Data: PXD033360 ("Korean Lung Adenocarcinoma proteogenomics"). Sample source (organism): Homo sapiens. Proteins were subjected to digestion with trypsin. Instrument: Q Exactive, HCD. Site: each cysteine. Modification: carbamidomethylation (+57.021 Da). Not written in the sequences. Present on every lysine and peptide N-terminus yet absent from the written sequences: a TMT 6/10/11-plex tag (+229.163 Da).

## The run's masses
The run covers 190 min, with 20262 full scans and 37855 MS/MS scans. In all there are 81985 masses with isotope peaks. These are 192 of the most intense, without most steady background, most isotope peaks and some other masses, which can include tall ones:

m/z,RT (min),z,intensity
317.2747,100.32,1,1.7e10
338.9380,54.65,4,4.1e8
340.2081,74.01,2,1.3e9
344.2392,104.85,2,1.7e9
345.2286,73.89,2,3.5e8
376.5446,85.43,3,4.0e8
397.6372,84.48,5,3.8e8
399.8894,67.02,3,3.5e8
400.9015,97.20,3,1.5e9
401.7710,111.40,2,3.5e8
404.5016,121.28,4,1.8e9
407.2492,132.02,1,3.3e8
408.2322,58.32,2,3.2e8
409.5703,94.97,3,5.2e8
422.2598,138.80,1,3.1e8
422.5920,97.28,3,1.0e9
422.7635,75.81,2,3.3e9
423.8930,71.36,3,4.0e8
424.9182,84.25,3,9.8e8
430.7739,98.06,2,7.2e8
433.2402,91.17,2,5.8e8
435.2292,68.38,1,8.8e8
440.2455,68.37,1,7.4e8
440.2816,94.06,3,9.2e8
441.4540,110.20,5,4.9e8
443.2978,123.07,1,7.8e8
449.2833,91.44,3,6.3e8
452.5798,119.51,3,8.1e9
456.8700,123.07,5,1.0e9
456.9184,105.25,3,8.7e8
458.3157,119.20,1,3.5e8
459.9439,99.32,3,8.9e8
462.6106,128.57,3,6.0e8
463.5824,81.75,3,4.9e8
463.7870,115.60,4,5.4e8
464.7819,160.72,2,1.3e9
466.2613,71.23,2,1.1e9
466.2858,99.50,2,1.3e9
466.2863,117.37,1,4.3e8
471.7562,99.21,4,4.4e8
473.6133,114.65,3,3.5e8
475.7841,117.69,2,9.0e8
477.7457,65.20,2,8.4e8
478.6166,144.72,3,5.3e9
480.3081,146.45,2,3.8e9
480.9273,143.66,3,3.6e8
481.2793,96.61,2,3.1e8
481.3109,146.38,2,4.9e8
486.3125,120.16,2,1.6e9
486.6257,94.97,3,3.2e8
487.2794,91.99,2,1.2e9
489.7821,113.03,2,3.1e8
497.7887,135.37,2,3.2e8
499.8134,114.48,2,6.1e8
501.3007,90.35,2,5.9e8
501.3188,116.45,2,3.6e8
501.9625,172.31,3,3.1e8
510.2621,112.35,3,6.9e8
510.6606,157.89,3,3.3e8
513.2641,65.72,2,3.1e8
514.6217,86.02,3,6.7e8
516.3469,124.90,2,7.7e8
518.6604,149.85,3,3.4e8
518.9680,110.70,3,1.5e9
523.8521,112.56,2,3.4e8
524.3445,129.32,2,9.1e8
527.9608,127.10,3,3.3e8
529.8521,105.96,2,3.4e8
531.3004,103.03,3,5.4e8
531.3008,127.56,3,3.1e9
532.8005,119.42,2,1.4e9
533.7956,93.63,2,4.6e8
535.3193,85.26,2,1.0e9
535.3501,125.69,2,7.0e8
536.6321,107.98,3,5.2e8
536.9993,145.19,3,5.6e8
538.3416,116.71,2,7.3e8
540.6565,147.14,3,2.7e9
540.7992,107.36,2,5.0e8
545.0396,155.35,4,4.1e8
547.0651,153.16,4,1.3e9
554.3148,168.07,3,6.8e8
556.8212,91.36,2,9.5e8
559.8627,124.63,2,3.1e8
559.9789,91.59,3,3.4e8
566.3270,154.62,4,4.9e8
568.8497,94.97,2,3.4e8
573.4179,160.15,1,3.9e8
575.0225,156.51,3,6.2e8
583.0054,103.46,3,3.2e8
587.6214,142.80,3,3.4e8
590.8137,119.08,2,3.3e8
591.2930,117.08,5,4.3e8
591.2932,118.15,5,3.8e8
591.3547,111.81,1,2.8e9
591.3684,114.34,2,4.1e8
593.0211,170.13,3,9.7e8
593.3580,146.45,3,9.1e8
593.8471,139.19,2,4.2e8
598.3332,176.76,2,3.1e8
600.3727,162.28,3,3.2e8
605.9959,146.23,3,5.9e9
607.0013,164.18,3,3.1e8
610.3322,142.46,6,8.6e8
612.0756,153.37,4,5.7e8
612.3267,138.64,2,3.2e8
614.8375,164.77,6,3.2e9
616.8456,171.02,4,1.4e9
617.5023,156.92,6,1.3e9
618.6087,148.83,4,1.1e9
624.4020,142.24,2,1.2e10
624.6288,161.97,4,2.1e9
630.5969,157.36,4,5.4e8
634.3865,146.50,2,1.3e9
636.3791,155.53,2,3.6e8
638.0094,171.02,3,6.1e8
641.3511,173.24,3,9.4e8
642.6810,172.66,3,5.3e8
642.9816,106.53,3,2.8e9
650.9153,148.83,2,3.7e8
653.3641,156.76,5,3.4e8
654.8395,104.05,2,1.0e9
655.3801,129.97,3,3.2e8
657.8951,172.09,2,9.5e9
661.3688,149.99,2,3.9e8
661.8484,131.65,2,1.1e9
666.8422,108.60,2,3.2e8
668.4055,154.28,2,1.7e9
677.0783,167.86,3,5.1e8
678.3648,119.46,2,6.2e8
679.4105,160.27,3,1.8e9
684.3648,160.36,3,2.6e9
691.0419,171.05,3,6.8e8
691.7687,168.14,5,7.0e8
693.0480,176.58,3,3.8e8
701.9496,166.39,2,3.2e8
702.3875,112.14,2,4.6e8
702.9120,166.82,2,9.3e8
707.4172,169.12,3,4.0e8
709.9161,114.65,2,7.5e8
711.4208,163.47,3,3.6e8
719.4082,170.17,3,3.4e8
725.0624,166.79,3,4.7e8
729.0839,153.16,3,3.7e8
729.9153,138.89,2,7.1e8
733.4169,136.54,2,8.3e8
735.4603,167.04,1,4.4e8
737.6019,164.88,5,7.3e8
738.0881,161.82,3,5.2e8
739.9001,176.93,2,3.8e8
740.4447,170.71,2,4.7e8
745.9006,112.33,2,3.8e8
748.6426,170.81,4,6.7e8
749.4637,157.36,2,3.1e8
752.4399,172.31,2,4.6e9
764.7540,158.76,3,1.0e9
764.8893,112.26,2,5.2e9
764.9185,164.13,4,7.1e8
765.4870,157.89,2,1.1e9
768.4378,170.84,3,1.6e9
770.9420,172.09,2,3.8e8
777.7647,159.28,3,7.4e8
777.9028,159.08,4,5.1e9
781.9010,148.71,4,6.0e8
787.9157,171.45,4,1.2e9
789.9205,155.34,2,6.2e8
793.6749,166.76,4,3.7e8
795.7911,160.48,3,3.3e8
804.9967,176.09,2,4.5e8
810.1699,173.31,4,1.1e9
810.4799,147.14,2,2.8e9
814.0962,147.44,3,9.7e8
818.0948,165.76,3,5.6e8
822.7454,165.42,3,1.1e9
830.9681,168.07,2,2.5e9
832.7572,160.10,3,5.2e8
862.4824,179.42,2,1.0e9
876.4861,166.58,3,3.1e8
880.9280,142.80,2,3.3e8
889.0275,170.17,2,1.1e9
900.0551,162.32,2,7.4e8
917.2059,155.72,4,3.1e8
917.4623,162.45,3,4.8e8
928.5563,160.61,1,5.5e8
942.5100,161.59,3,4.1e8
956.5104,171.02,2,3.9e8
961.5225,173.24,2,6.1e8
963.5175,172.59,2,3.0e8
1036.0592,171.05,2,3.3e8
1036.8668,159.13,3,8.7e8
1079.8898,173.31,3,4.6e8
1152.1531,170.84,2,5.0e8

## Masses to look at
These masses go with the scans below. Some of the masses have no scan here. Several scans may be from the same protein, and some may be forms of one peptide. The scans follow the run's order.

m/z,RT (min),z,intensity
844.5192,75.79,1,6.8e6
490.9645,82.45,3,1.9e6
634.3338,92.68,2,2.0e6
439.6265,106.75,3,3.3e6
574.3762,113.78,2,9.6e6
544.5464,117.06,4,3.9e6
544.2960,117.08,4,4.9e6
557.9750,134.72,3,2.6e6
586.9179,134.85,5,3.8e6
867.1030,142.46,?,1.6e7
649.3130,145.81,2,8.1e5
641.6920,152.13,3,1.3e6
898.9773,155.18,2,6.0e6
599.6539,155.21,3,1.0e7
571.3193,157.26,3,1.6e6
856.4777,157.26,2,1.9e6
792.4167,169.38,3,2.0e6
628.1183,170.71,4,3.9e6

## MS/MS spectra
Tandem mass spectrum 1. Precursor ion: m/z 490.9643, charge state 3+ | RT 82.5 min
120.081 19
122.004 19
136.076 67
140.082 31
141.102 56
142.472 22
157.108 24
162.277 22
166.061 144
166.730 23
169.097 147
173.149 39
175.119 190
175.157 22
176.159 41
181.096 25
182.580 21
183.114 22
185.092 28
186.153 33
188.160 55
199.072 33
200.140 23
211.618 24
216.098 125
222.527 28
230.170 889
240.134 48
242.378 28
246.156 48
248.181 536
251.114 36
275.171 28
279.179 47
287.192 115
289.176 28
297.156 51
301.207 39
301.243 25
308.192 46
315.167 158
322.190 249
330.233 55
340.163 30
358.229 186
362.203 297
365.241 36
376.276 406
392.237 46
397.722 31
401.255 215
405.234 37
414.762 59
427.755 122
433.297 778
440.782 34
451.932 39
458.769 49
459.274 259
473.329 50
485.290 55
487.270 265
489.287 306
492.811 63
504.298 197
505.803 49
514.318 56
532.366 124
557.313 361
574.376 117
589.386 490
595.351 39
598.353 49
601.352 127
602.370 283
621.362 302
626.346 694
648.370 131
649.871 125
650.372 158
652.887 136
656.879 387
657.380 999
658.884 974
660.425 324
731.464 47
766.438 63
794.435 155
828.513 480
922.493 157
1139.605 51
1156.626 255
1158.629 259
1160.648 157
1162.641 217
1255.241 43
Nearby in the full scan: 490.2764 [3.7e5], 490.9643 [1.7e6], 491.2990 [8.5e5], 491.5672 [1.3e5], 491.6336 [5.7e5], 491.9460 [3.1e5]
Top hit: GAERPAAGVGK, 0.99
Protein: Microtubule-associated serine/threonine-protein kinase 4 (MAST4, O15021)
Identified fragments:
y1: 376.276
y2: 433.297
y3: 532.366
y4: 589.386
y5: 660.425
y6: 731.464
y7: 828.513
y7^2: 414.762
y8^2: 492.811
b1: 287.192
b2: 358.229
b3: 487.270
b4^2: 322.190
b4-NH3: 626.346
b5-NH3^2: 362.203
b6-NH3: 794.435
b6-NH3^2: 397.722
b8-NH3: 922.493
a2: 330.233
a3: 459.274
precursor-NH3^3: 485.290
PAA internal: 240.134
PAAG internal: 297.156
whole tag: 230.170

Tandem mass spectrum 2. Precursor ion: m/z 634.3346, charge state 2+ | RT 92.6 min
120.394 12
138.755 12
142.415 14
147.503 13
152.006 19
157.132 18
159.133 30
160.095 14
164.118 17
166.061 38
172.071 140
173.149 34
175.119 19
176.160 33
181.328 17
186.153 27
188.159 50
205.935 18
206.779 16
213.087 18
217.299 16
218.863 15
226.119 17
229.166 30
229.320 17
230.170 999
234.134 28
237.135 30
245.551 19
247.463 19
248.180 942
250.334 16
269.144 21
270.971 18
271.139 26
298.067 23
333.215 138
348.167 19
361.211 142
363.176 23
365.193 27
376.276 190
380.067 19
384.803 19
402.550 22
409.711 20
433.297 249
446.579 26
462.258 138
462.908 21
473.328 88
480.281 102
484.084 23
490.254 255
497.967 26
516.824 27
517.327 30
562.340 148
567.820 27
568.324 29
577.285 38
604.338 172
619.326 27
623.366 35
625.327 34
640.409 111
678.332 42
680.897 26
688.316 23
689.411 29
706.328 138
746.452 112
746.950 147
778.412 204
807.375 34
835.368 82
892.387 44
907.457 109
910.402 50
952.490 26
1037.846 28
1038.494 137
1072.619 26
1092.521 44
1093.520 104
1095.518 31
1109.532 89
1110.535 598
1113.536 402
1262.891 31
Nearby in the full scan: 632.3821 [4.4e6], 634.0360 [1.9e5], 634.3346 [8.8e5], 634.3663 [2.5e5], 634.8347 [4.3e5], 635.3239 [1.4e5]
Top hit: MESEEGK, 0.99
Protein: Protein PML (PML, P29590)
Identified fragments:
y1: 376.276
y2: 433.297
y3: 562.340
y5: 778.412
y6: 907.457
b1: 361.211
b2: 490.254
b3: 577.285
b4: 706.328
b5: 835.368
b6: 892.387
b4-H2O: 688.316
a1: 333.215
a2: 462.258
a4: 678.332
a5: 807.375
precursor-H2O^2: 625.327
whole tag: 230.170

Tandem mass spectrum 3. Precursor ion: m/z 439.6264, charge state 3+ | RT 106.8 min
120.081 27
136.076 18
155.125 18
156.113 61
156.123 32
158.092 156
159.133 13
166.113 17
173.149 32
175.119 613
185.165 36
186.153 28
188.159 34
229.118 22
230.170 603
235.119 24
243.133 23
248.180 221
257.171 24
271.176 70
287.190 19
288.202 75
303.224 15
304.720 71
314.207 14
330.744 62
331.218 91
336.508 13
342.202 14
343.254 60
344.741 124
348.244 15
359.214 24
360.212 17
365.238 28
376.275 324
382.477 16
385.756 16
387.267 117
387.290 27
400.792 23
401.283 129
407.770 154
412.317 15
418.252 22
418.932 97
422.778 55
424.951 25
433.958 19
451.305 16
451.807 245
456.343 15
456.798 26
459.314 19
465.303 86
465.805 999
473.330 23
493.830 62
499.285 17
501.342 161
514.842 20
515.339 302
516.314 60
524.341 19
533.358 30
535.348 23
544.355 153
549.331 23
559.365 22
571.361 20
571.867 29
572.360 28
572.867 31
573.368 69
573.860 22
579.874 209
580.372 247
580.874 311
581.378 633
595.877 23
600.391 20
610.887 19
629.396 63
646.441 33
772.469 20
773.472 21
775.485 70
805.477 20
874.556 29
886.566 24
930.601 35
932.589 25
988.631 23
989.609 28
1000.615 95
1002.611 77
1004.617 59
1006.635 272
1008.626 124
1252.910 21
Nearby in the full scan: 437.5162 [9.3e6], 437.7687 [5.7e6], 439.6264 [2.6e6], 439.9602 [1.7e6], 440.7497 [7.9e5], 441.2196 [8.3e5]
Top hit: TKIEVIR, 0.99
Protein: Serine/threonine-protein kinase N2 (PKN2, Q16513)
Identified fragments:
y1: 175.119
y2: 288.202
y3: 387.267
y4: 516.314
y5: 629.396
y6^2: 493.830
b1: 331.218
b2^2: 344.741
b3^2: 401.283
b4: 930.601
b4^2: 465.805
b5^2: 515.339
y1-NH3: 158.092
y2-NH3: 271.176
y4-NH3: 499.285
b4-H2O^2: 456.798
a1: 303.224
IEV internal: 342.202
KIE internal: 600.391
whole tag: 230.170

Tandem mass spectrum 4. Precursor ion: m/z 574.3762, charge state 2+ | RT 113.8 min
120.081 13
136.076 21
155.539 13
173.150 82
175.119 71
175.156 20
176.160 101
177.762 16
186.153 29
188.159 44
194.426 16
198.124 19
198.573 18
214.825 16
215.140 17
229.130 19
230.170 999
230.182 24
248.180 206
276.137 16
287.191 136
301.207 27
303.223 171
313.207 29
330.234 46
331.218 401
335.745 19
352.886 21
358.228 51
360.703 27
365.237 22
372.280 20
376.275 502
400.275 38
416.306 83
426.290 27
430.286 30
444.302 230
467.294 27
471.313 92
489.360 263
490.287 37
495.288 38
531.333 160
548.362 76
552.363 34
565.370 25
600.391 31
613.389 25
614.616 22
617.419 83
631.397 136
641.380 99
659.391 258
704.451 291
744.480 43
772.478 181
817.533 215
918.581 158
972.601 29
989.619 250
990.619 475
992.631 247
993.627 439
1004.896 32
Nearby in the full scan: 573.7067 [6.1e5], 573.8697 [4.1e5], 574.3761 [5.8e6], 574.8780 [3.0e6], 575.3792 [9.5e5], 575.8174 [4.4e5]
Top hit: TLSAGLK, 0.95
Protein: DBF4-type zinc finger-containing protein 2 (ZDBF2, Q9HCK1)
Identified fragments:
y1: 376.275
y2: 489.360
y4: 617.419
y5: 704.451
y6: 817.533
b1: 331.218
b2: 444.302
b3: 531.333
b5: 659.391
b6: 772.478
y4-NH3: 600.391
b2-H2O: 426.290
b5-H2O: 641.380
a1: 303.223
a2: 416.306
a5: 631.397
a6: 744.480
precursor-H2O^2: 565.370
whole tag: 230.170

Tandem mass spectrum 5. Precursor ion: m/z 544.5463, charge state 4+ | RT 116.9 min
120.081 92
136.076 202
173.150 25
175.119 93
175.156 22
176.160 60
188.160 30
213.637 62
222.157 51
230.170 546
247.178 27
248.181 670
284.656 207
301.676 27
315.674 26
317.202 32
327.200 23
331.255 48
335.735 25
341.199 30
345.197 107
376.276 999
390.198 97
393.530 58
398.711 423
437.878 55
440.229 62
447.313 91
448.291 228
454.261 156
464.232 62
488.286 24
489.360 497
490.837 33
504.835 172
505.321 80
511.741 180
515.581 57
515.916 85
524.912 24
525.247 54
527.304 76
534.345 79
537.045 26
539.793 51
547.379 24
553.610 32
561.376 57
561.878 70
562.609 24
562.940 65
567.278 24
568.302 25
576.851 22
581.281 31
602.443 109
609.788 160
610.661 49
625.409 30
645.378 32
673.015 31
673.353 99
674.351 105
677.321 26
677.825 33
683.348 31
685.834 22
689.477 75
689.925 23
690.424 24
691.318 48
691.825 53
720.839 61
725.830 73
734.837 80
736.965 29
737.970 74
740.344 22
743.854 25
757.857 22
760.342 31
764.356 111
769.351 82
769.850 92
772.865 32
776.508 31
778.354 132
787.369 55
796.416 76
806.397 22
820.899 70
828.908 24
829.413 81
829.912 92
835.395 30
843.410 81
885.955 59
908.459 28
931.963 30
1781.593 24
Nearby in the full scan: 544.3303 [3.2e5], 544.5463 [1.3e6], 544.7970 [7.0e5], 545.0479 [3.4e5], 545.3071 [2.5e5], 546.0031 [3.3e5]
Top hit: DRENYDRGYSSLLK picked at isotope +1, 0.99
Protein: Probable ATP-dependent RNA helicase DDX5 (DDX5, P17844)
Identified fragments:
y1: 376.276
y2: 489.360
y3: 602.443
y4: 689.477
y5: 776.508
y8^2: 576.851
y13^3: 610.661
b1: 345.197
b3^2: 315.674
b6^2: 511.741
b7^3: 393.530
b11^3: 524.912
b12^2: 843.410
b12^3: 562.609
b7-NH3^2: 581.281
b8-NH3^2: 609.788
b9-NH3^2: 691.318
b10-NH3^2: 734.837
b11-NH3^2: 778.354
a1: 317.202
precursor-H2O^4: 539.793
imm. Y: 136.076
whole tag: 230.170
b11^3 iso1: 525.247
b12^3 iso1: 562.940
b9-NH3^2 iso1: 691.825

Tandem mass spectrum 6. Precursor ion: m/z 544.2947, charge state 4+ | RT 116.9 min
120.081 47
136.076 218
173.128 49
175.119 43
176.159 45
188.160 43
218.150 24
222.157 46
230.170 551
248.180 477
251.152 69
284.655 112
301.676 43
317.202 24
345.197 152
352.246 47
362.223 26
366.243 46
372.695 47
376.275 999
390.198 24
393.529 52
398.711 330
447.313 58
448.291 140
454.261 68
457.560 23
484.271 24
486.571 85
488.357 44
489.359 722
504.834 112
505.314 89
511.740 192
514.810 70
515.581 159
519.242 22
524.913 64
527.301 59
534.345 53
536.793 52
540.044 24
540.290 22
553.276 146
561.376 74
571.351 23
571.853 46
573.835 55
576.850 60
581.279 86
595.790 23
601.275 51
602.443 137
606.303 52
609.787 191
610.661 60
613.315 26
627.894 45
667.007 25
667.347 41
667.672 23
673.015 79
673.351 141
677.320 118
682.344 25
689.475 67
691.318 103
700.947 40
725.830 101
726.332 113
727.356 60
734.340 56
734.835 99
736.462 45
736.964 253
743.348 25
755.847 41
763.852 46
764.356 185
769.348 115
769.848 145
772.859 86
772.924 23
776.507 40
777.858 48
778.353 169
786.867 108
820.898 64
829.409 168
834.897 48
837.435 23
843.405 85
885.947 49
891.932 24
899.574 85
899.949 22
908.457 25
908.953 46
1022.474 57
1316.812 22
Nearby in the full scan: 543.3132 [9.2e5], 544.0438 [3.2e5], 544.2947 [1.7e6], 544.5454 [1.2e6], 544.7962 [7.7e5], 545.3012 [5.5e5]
Top hit: DRENYDRGYSSLLK, 0.99
Protein: Probable ATP-dependent RNA helicase DDX5 (DDX5, P17844)
Identified fragments:
y1: 376.275
y2: 489.359
y3: 602.443
y4: 689.475
y5: 776.507
y8^2: 576.850
y12^2: 837.435
y13^3: 610.661
b1: 345.197
b2^2: 251.152
b4^2: 372.695
b6: 1022.474
b6^2: 511.740
b7^3: 393.529
b10^2: 743.348
b11^2: 786.867
b11^3: 524.913
b12^2: 843.405
b13^2: 899.949
b2-NH3: 484.271
b3-NH3: 613.315
b4-NH3: 727.356
b7-NH3^2: 581.279
b8-NH3^2: 609.787
b9-NH3^2: 691.318
b10-H2O^2: 734.340
b10-NH3^2: 734.835
b11-H2O^2: 777.858
b11-NH3^2: 778.353
b12-NH3^2: 834.897
a1: 317.202
precursor-NH3^4: 540.044
imm. Y: 136.076
whole tag: 230.170
precursor-NH3^4 iso1: 540.290

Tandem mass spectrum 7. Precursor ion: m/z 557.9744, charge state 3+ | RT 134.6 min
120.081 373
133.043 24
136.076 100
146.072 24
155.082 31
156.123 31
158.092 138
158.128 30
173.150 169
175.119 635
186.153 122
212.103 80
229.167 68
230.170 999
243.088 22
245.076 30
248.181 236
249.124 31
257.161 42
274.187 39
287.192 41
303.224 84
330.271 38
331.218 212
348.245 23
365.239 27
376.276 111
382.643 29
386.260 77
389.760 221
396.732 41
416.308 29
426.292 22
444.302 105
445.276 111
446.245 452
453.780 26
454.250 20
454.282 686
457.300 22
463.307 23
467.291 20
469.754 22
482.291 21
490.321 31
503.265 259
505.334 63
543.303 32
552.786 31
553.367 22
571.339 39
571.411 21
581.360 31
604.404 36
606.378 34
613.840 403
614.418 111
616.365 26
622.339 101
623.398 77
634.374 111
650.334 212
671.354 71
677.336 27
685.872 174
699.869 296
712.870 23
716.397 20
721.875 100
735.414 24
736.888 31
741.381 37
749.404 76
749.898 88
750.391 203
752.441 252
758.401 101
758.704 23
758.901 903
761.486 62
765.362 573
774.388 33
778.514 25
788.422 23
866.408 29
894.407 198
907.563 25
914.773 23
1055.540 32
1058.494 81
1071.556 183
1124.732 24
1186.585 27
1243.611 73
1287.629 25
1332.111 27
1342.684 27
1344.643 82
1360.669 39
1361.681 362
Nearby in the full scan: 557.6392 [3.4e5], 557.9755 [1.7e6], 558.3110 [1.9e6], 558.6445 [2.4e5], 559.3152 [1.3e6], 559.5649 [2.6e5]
Top hit: TDGFDEFKVR, 0.99
Protein: Protein PML (PML, P29590)
Identified fragments:
y1: 175.119
y2: 274.187
y4: 778.514
y4^2: 389.760
y5: 907.563
y5^2: 454.282
y8^2: 613.840
y9^2: 671.354
b1: 331.218
b2: 446.245
b3: 503.265
b4: 650.334
b5: 765.362
b6: 894.407
b8^2: 699.869
b9^2: 749.404
y1-NH3: 158.092
y2-NH3: 257.161
y3-NH3: 614.418
y4-NH3: 761.486
y5-H2O^2: 445.276
a1: 303.224
a4: 622.339
a6: 866.408
DE internal: 245.076
FK internal: 505.334
FKV internal: 604.404
EFK-H2O internal: 616.365
EFK internal: 634.374
imm. F: 120.081
whole tag: 230.170

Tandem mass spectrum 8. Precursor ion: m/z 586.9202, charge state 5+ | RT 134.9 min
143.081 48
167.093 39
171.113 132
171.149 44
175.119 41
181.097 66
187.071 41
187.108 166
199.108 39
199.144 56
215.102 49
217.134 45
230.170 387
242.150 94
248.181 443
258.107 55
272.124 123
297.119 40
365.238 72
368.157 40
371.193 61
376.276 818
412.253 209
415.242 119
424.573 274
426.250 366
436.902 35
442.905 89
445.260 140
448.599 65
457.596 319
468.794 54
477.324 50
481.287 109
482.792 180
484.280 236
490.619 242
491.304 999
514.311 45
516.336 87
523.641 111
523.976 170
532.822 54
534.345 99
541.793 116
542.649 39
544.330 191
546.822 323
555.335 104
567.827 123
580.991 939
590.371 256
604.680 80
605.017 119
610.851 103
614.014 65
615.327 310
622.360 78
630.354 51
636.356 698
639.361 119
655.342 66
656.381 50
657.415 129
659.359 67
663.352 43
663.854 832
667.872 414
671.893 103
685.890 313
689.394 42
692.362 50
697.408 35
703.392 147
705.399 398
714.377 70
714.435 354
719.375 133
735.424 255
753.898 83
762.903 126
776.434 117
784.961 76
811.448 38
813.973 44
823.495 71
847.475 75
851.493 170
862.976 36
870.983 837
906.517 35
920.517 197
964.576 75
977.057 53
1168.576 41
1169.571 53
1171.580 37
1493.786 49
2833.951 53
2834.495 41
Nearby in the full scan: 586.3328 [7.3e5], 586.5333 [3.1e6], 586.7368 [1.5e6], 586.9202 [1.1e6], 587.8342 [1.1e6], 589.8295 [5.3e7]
Top hit: TNVLGHLQQGGAPTPFDRNYGTK picked at isotope +1, 0.99
Protein: ATP-dependent 6-phosphofructokinase, liver type (PFKL, P17858)
Identified fragments:
y1: 376.276
y2: 477.324
y3: 534.345
y4: 697.408
y5: 811.448
y6^2: 484.280
y7^2: 541.793
y8^2: 615.327
y9^2: 663.854
y9^3: 442.905
y10^2: 714.377
y11^2: 762.903
b2: 445.260
b3: 544.330
b4: 657.415
b5: 714.435
b6: 851.493
b6^2: 426.250
b7: 964.576
b7^2: 482.792
b8^2: 546.822
b9^2: 610.851
b10^2: 639.361
b11^2: 667.872
b12^2: 703.392
y9-NH3^2: 655.342
y11-H2O^2: 753.898
b10-H2O^2: 630.354
b11-NH3^2: 659.359
a3: 516.336
a6: 823.495
whole tag: 230.170

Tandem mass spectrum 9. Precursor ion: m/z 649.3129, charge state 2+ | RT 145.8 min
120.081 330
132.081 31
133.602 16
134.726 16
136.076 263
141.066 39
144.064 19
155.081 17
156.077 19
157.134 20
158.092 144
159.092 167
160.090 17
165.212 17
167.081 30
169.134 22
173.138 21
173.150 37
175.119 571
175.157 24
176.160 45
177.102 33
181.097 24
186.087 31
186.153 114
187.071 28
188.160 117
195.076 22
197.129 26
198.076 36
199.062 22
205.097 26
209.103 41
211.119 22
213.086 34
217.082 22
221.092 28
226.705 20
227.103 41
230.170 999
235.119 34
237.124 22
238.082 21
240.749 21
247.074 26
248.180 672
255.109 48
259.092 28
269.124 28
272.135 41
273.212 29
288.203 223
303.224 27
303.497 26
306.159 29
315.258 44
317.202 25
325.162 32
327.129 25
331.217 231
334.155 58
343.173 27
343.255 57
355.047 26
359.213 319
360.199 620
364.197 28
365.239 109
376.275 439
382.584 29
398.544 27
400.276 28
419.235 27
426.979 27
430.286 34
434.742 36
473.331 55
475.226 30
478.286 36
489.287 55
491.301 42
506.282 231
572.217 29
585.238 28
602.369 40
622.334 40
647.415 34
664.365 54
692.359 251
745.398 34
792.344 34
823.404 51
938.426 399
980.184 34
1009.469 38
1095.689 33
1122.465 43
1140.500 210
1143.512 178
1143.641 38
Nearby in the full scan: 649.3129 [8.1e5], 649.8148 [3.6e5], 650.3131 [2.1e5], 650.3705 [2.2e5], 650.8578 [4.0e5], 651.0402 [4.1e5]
Top hit: EFWMDANR, 0.99
Protein: Erbin (ERBIN, Q96RT1)
Identified fragments:
y1: 175.119
y3: 360.199
y4: 475.226
y6: 792.344
b1: 359.213
b2: 506.282
b3: 692.359
b4: 823.404
b5: 938.426
b6: 1009.469
y1-NH3: 158.092
y2-NH3: 272.135
y3-NH3: 343.173
a1: 331.217
a2: 478.286
a3: 664.365
imm. F: 120.081
imm. W: 159.092
whole tag: 230.170

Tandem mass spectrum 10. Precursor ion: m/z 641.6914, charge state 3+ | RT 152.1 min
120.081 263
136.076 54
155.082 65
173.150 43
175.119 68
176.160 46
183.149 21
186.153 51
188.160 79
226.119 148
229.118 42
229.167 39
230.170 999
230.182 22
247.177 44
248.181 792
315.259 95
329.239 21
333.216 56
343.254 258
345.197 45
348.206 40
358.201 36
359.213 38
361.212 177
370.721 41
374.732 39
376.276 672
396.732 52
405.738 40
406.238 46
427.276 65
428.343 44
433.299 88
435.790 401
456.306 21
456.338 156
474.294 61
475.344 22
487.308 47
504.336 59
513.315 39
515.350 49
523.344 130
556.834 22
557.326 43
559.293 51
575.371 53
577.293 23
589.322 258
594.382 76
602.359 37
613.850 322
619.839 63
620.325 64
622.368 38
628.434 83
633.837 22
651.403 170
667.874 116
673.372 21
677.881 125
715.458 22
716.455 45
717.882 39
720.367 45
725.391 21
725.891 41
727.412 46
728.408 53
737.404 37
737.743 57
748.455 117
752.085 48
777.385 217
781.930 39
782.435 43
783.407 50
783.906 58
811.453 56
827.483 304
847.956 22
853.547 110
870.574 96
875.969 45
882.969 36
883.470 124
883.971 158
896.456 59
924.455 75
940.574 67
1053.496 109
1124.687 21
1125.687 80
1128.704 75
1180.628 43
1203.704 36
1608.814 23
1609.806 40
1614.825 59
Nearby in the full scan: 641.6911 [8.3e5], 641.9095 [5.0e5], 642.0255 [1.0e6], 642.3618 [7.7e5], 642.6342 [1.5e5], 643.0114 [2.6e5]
Top hit: MLDMGFEPQIRK, 0.99
Protein: Probable ATP-dependent RNA helicase DDX5 (DDX5, P17844) (or a close relative)
Identified fragments:
y1: 376.276
y5: 870.574
y5^2: 435.790
y8: 1203.704
y8^2: 602.359
y9^2: 667.874
y10^2: 725.391
y11^2: 781.930
b1: 361.212
b2: 474.294
b3: 589.322
b4: 720.367
b5: 777.385
b6: 924.455
b7: 1053.496
y2-NH3: 515.350
y3-NH3: 628.434
y5-NH3: 853.547
y5-NH3^2: 427.276
a1: 333.216
a6: 896.456
imm. F: 120.081
whole tag: 230.170
y11^2 iso1: 782.435

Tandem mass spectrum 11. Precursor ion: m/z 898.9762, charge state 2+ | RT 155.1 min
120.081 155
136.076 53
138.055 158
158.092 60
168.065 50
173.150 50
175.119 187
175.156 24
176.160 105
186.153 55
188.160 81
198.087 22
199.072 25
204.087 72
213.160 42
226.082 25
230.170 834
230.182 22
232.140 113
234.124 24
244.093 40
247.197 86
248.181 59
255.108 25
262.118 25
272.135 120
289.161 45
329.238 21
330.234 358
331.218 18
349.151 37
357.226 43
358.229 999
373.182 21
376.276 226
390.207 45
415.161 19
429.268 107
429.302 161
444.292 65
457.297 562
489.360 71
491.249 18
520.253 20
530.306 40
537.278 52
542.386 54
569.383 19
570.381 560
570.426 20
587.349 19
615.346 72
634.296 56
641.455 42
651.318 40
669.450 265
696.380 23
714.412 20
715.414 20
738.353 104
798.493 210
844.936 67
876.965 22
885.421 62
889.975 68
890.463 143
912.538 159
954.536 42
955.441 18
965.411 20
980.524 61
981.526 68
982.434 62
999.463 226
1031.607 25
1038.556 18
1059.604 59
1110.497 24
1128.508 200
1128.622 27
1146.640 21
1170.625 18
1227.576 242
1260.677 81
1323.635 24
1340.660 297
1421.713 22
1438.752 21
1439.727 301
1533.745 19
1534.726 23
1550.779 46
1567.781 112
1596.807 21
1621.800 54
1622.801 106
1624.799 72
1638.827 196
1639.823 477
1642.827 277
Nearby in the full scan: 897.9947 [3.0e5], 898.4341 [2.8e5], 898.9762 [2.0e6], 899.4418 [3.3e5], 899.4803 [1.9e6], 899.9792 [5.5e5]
Top hit: QVLVENFSNFTNR, 0.99
Protein: Thromboxane-A synthase (TBXAS1, P24557)
Identified fragments:
y1: 175.119
y2: 289.161
y3: 390.207
y4: 537.278
y5: 651.318
y6: 738.353
y7: 885.421
y8: 999.463
y9: 1128.508
y10: 1227.576
y11: 1340.660
y12: 1439.727
b1: 358.229
b2: 457.297
b3: 570.381
b4: 669.450
b5: 798.493
b6: 912.538
b7: 1059.604
b8: 1146.640
b9: 1260.677
y1-NH3: 158.092
y2-NH3: 272.135
y3-NH3: 373.182
y4-NH3: 520.253
y5-NH3: 634.296
y8-NH3: 982.434
y9-H2O: 1110.497
y11-NH3: 1323.635
y12-H2O: 1421.713
b8-H2O: 1128.622
a1: 330.234
a2: 429.302
a3: 542.386
a4: 641.455
a7: 1031.607
precursor-H2O^2: 889.975
precursor-NH3^2: 890.463
VL internal: 213.160
EN-H2O internal: 226.082
NF-CO internal: 234.124
EN internal: 244.093
NF internal: 262.118
NFS internal: 349.151
imm. F: 120.081
whole tag: 230.170

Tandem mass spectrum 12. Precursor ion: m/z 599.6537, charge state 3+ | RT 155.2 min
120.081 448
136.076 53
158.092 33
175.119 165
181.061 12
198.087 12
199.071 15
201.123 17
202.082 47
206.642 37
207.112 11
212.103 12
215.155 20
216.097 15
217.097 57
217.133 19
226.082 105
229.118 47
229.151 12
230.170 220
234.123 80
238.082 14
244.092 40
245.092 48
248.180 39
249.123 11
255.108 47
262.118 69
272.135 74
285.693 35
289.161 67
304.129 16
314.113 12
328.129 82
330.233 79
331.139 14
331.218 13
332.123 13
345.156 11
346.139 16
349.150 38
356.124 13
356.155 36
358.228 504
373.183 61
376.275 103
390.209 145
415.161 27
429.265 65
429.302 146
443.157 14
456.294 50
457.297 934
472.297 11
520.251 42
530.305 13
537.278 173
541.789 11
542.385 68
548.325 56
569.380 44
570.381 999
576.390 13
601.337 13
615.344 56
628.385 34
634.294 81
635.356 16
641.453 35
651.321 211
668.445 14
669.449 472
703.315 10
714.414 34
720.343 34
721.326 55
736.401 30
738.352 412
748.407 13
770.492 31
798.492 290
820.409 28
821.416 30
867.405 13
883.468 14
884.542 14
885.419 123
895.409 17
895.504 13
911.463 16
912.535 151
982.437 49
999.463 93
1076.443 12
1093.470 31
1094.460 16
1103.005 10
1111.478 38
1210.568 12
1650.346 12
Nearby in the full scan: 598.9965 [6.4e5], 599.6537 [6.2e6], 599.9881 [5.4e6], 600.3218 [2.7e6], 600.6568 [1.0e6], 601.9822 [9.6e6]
Same neutral mass as scan 11, in a different charge state and at about the same time. The peaks in common include scan 11's y1, y2, y3, y4, y5, y6, y7 and y8.
Top hit: QVLVENFSNFTNR, 0.99
Protein: Thromboxane-A synthase (TBXAS1, P24557)
Identified fragments:
y1: 175.119
y2: 289.161
y3: 390.209
y4: 537.278
y5: 651.321
y6: 738.352
y7: 885.419
y8: 999.463
b1: 358.228
b2: 457.297
b3: 570.381
b4: 669.449
b5: 798.492
b6: 912.535
y1-NH3: 158.092
y2-NH3: 272.135
y3-NH3: 373.183
y4-NH3: 520.251
y5-NH3: 634.294
y6-H2O: 720.343
y6-NH3: 721.326
y7-H2O: 867.405
y8-NH3: 982.437
y9-NH3: 1111.478
b6-NH3: 895.504
a1: 330.233
a2: 429.302
a3: 542.385
a4: 641.453
a5: 770.492
a6: 884.542
TN-H2O internal: 198.087
VE-CO internal: 201.123
SN internal: 202.082
TN internal: 216.097
EN-H2O internal: 226.082
VE internal: 229.118
NF-CO internal: 234.123
EN internal: 244.092
FT internal: 249.123
NF internal: 262.118
NFS-H2O internal: 331.139
NFS internal: 349.150
imm. F: 120.081
whole tag: 230.170

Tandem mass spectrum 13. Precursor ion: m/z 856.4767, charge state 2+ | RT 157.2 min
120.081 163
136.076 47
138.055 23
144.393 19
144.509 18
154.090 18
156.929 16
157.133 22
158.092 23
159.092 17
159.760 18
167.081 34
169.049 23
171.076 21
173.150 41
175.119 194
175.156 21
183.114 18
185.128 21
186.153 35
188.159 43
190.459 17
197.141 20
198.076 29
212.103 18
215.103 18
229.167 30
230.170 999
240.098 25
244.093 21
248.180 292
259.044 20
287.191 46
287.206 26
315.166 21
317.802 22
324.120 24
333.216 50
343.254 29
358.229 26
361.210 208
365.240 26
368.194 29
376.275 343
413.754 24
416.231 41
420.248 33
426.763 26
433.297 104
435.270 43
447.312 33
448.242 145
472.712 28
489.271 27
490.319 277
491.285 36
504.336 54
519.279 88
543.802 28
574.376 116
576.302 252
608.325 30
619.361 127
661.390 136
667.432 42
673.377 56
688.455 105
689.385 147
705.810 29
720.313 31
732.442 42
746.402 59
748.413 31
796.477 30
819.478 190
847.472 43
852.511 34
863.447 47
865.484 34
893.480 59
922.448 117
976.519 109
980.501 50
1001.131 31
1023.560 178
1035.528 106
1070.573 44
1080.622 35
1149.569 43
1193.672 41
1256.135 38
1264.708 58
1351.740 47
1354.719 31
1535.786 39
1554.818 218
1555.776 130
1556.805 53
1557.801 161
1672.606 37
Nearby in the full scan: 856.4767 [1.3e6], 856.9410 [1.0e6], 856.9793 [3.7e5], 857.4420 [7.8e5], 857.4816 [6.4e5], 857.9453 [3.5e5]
Top hit: MSAGLGFSLEGGK, 0.99
Protein: Pro-interleukin-16 (IL16, Q14005)
Identified fragments:
y1: 376.275
y2: 433.297
y3: 490.319
y4: 619.361
y5: 732.442
y6: 819.478
y8: 1023.560
y10: 1193.672
y11: 1264.708
y12: 1351.740
b1: 361.210
b2: 448.242
b3: 519.279
b4: 576.302
b5: 689.385
b6: 746.402
b7: 893.480
b8: 980.501
a1: 333.216
a2: 420.248
a3: 491.285
a5: 661.390
a7: 865.484
precursor-H2O^2: 847.472
EGG internal: 244.093
imm. F: 120.081
whole tag: 230.170

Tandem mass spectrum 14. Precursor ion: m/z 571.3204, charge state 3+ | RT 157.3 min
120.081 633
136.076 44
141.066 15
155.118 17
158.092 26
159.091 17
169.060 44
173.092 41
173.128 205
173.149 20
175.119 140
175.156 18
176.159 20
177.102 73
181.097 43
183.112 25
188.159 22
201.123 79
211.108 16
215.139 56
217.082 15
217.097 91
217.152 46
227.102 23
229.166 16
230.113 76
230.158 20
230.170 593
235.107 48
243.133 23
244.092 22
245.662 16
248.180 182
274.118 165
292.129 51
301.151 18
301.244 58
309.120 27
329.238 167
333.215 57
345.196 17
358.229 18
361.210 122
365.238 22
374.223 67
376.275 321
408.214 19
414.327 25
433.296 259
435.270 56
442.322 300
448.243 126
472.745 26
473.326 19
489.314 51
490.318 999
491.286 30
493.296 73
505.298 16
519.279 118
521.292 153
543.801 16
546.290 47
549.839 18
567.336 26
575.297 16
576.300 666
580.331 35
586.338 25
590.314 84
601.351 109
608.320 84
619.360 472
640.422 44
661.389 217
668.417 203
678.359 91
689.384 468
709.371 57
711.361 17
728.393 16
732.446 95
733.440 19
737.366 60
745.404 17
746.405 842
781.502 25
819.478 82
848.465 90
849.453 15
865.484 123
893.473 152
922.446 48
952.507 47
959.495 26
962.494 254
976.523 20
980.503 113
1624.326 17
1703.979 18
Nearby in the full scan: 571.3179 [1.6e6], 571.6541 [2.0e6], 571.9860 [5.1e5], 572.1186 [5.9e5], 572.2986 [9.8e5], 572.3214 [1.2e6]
The same neutral mass as scan 13, in a different charge state and at about the same time. Shared peaks include that scan's b7, b8, y1, y2, y3, y4, y5 and y6.
Top hit: MSAGLGFSLEGGK, 0.99
Protein: Pro-interleukin-16 (IL16, Q14005)
Identified fragments:
y1: 376.275
y2: 433.296
y2^2: 217.152
y3: 490.318
y3^2: 245.662
y4: 619.360
y5: 732.446
y6: 819.478
b1: 361.210
b2: 448.243
b3: 519.279
b4: 576.300
b5: 689.384
b6: 746.405
b7: 893.473
b8: 980.503
y4-H2O: 601.351
b6-H2O: 728.393
b8-H2O: 962.494
a1: 333.215
a3: 491.286
a5: 661.389
a7: 865.484
a8: 952.507
SL-CO internal: 173.128
SL-H2O internal: 183.112
SL internal: 201.123
LE-CO internal: 215.139
FS-H2O internal: 217.097
FS internal: 235.107
LE internal: 243.133
EGG internal: 244.092
GFS-H2O internal: 274.118
GFS internal: 292.129
imm. F: 120.081
whole tag: 230.170

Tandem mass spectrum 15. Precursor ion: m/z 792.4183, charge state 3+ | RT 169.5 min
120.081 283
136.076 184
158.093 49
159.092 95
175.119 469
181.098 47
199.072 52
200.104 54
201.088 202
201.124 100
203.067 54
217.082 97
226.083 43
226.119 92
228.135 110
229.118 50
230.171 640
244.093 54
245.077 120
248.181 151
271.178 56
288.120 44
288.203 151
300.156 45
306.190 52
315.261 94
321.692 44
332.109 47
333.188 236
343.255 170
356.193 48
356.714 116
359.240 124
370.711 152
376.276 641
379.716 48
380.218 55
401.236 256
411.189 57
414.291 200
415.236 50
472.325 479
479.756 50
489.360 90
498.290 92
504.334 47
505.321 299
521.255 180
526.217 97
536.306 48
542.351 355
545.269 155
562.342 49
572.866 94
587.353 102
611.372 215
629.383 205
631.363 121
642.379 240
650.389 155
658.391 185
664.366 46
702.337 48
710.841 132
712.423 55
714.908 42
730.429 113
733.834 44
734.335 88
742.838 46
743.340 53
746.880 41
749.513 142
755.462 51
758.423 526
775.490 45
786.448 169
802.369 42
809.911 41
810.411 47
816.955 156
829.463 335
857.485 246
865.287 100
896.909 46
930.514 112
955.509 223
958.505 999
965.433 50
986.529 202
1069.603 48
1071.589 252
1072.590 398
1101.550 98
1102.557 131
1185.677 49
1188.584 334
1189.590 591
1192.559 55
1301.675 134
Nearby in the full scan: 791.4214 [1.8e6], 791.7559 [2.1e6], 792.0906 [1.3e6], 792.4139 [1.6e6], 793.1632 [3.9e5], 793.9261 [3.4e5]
Top hit: no confident match

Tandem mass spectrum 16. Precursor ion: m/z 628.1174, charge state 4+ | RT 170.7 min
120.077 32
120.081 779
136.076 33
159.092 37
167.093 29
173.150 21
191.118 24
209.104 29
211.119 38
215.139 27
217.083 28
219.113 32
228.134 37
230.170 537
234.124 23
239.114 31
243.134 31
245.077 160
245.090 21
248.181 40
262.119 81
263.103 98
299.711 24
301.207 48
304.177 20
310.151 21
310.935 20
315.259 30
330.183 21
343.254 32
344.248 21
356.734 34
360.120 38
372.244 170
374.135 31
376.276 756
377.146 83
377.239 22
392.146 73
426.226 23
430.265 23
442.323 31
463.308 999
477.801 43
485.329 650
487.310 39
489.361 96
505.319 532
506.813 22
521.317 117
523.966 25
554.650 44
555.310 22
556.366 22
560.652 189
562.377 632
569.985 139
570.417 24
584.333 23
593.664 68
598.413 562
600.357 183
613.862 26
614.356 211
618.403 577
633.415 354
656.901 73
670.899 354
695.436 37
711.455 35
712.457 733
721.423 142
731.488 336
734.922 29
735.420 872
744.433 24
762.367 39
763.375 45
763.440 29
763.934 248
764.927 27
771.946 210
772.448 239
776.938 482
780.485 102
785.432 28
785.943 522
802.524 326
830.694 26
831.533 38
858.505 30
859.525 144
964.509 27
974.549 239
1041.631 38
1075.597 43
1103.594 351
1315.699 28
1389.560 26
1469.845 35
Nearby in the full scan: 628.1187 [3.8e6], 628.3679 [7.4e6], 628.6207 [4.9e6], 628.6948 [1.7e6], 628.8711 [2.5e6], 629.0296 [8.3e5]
Top hit: LVNRIESWLETHALLEK, 0.99
Protein: (E3-independent) E2 ubiquitin-conjugating enzyme (UBE2O, Q9C0C9)
Identified fragments:
y1: 376.276
y2: 505.319
y3: 618.403
y4: 731.488
y5: 802.524
y10^2: 734.922
b1: 343.254
b2: 442.323
b3: 556.366
b4^2: 356.734
b6^2: 477.801
b7: 1041.631
b7^2: 521.317
b8^2: 614.356
b9^2: 670.899
b10: 1469.845
b10^2: 735.420
b11^2: 785.943
b12^3: 569.985
b13^3: 593.664
y2-H2O: 487.310
y16-NH3^2: 1075.597
b4-NH3: 695.436
b11-H2O^2: 776.938
a1: 315.259
HA internal: 209.104
TH-CO internal: 211.119
IE-CO internal: 215.139
ES internal: 217.083
TH internal: 239.114
IE internal: 243.134
THA internal: 310.151
imm. W: 159.092
whole tag: 230.170

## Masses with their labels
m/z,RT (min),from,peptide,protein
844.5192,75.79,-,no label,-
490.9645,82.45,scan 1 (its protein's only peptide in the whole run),GAERPAAGVGK,MAST4 (rests on one peptide)
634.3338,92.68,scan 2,MESEEGK,PML
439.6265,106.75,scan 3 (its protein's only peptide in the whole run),TKIEVIR,PKN2 (rests on one peptide)
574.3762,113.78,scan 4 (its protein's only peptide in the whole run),TLSAGLK,ZDBF2 (rests on one peptide)
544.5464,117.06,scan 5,DRENYDRGYSSLLK picked at isotope +1,DDX5
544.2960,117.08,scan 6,DRENYDRGYSSLLK,DDX5
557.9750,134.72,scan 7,TDGFDEFKVR,PML
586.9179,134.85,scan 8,TNVLGHLQQGGAPTPFDRNYGTK picked at isotope +1,PFKL
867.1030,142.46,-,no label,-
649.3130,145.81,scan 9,EFWMDANR,ERBIN
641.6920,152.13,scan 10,MLDMGFEPQIRK,DDX5 (or a close relative)
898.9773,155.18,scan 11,QVLVENFSNFTNR,TBXAS1
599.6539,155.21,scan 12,QVLVENFSNFTNR,TBXAS1
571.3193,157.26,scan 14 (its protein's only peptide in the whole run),MSAGLGFSLEGGK,IL16 (rests on one peptide)
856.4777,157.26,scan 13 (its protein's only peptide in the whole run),MSAGLGFSLEGGK,IL16 (rests on one peptide)
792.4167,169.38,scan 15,no label,-
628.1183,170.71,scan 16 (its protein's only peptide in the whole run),LVNRIESWLETHALLEK,UBE2O (rests on one peptide)

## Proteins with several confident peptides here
- Scans 2 and 7: 2 peptides of Protein PML (PML, P29590). These scans cover residues 373-382 and 491-497 of its 882 residues.
- Scans 5, 6 and 10: 2 peptides of Probable ATP-dependent RNA helicase DDX5 (DDX5, P17844). These scans cover residues 253-264 and 510-523 of its 614 residues. 1 of the peptides could also come from a close relative.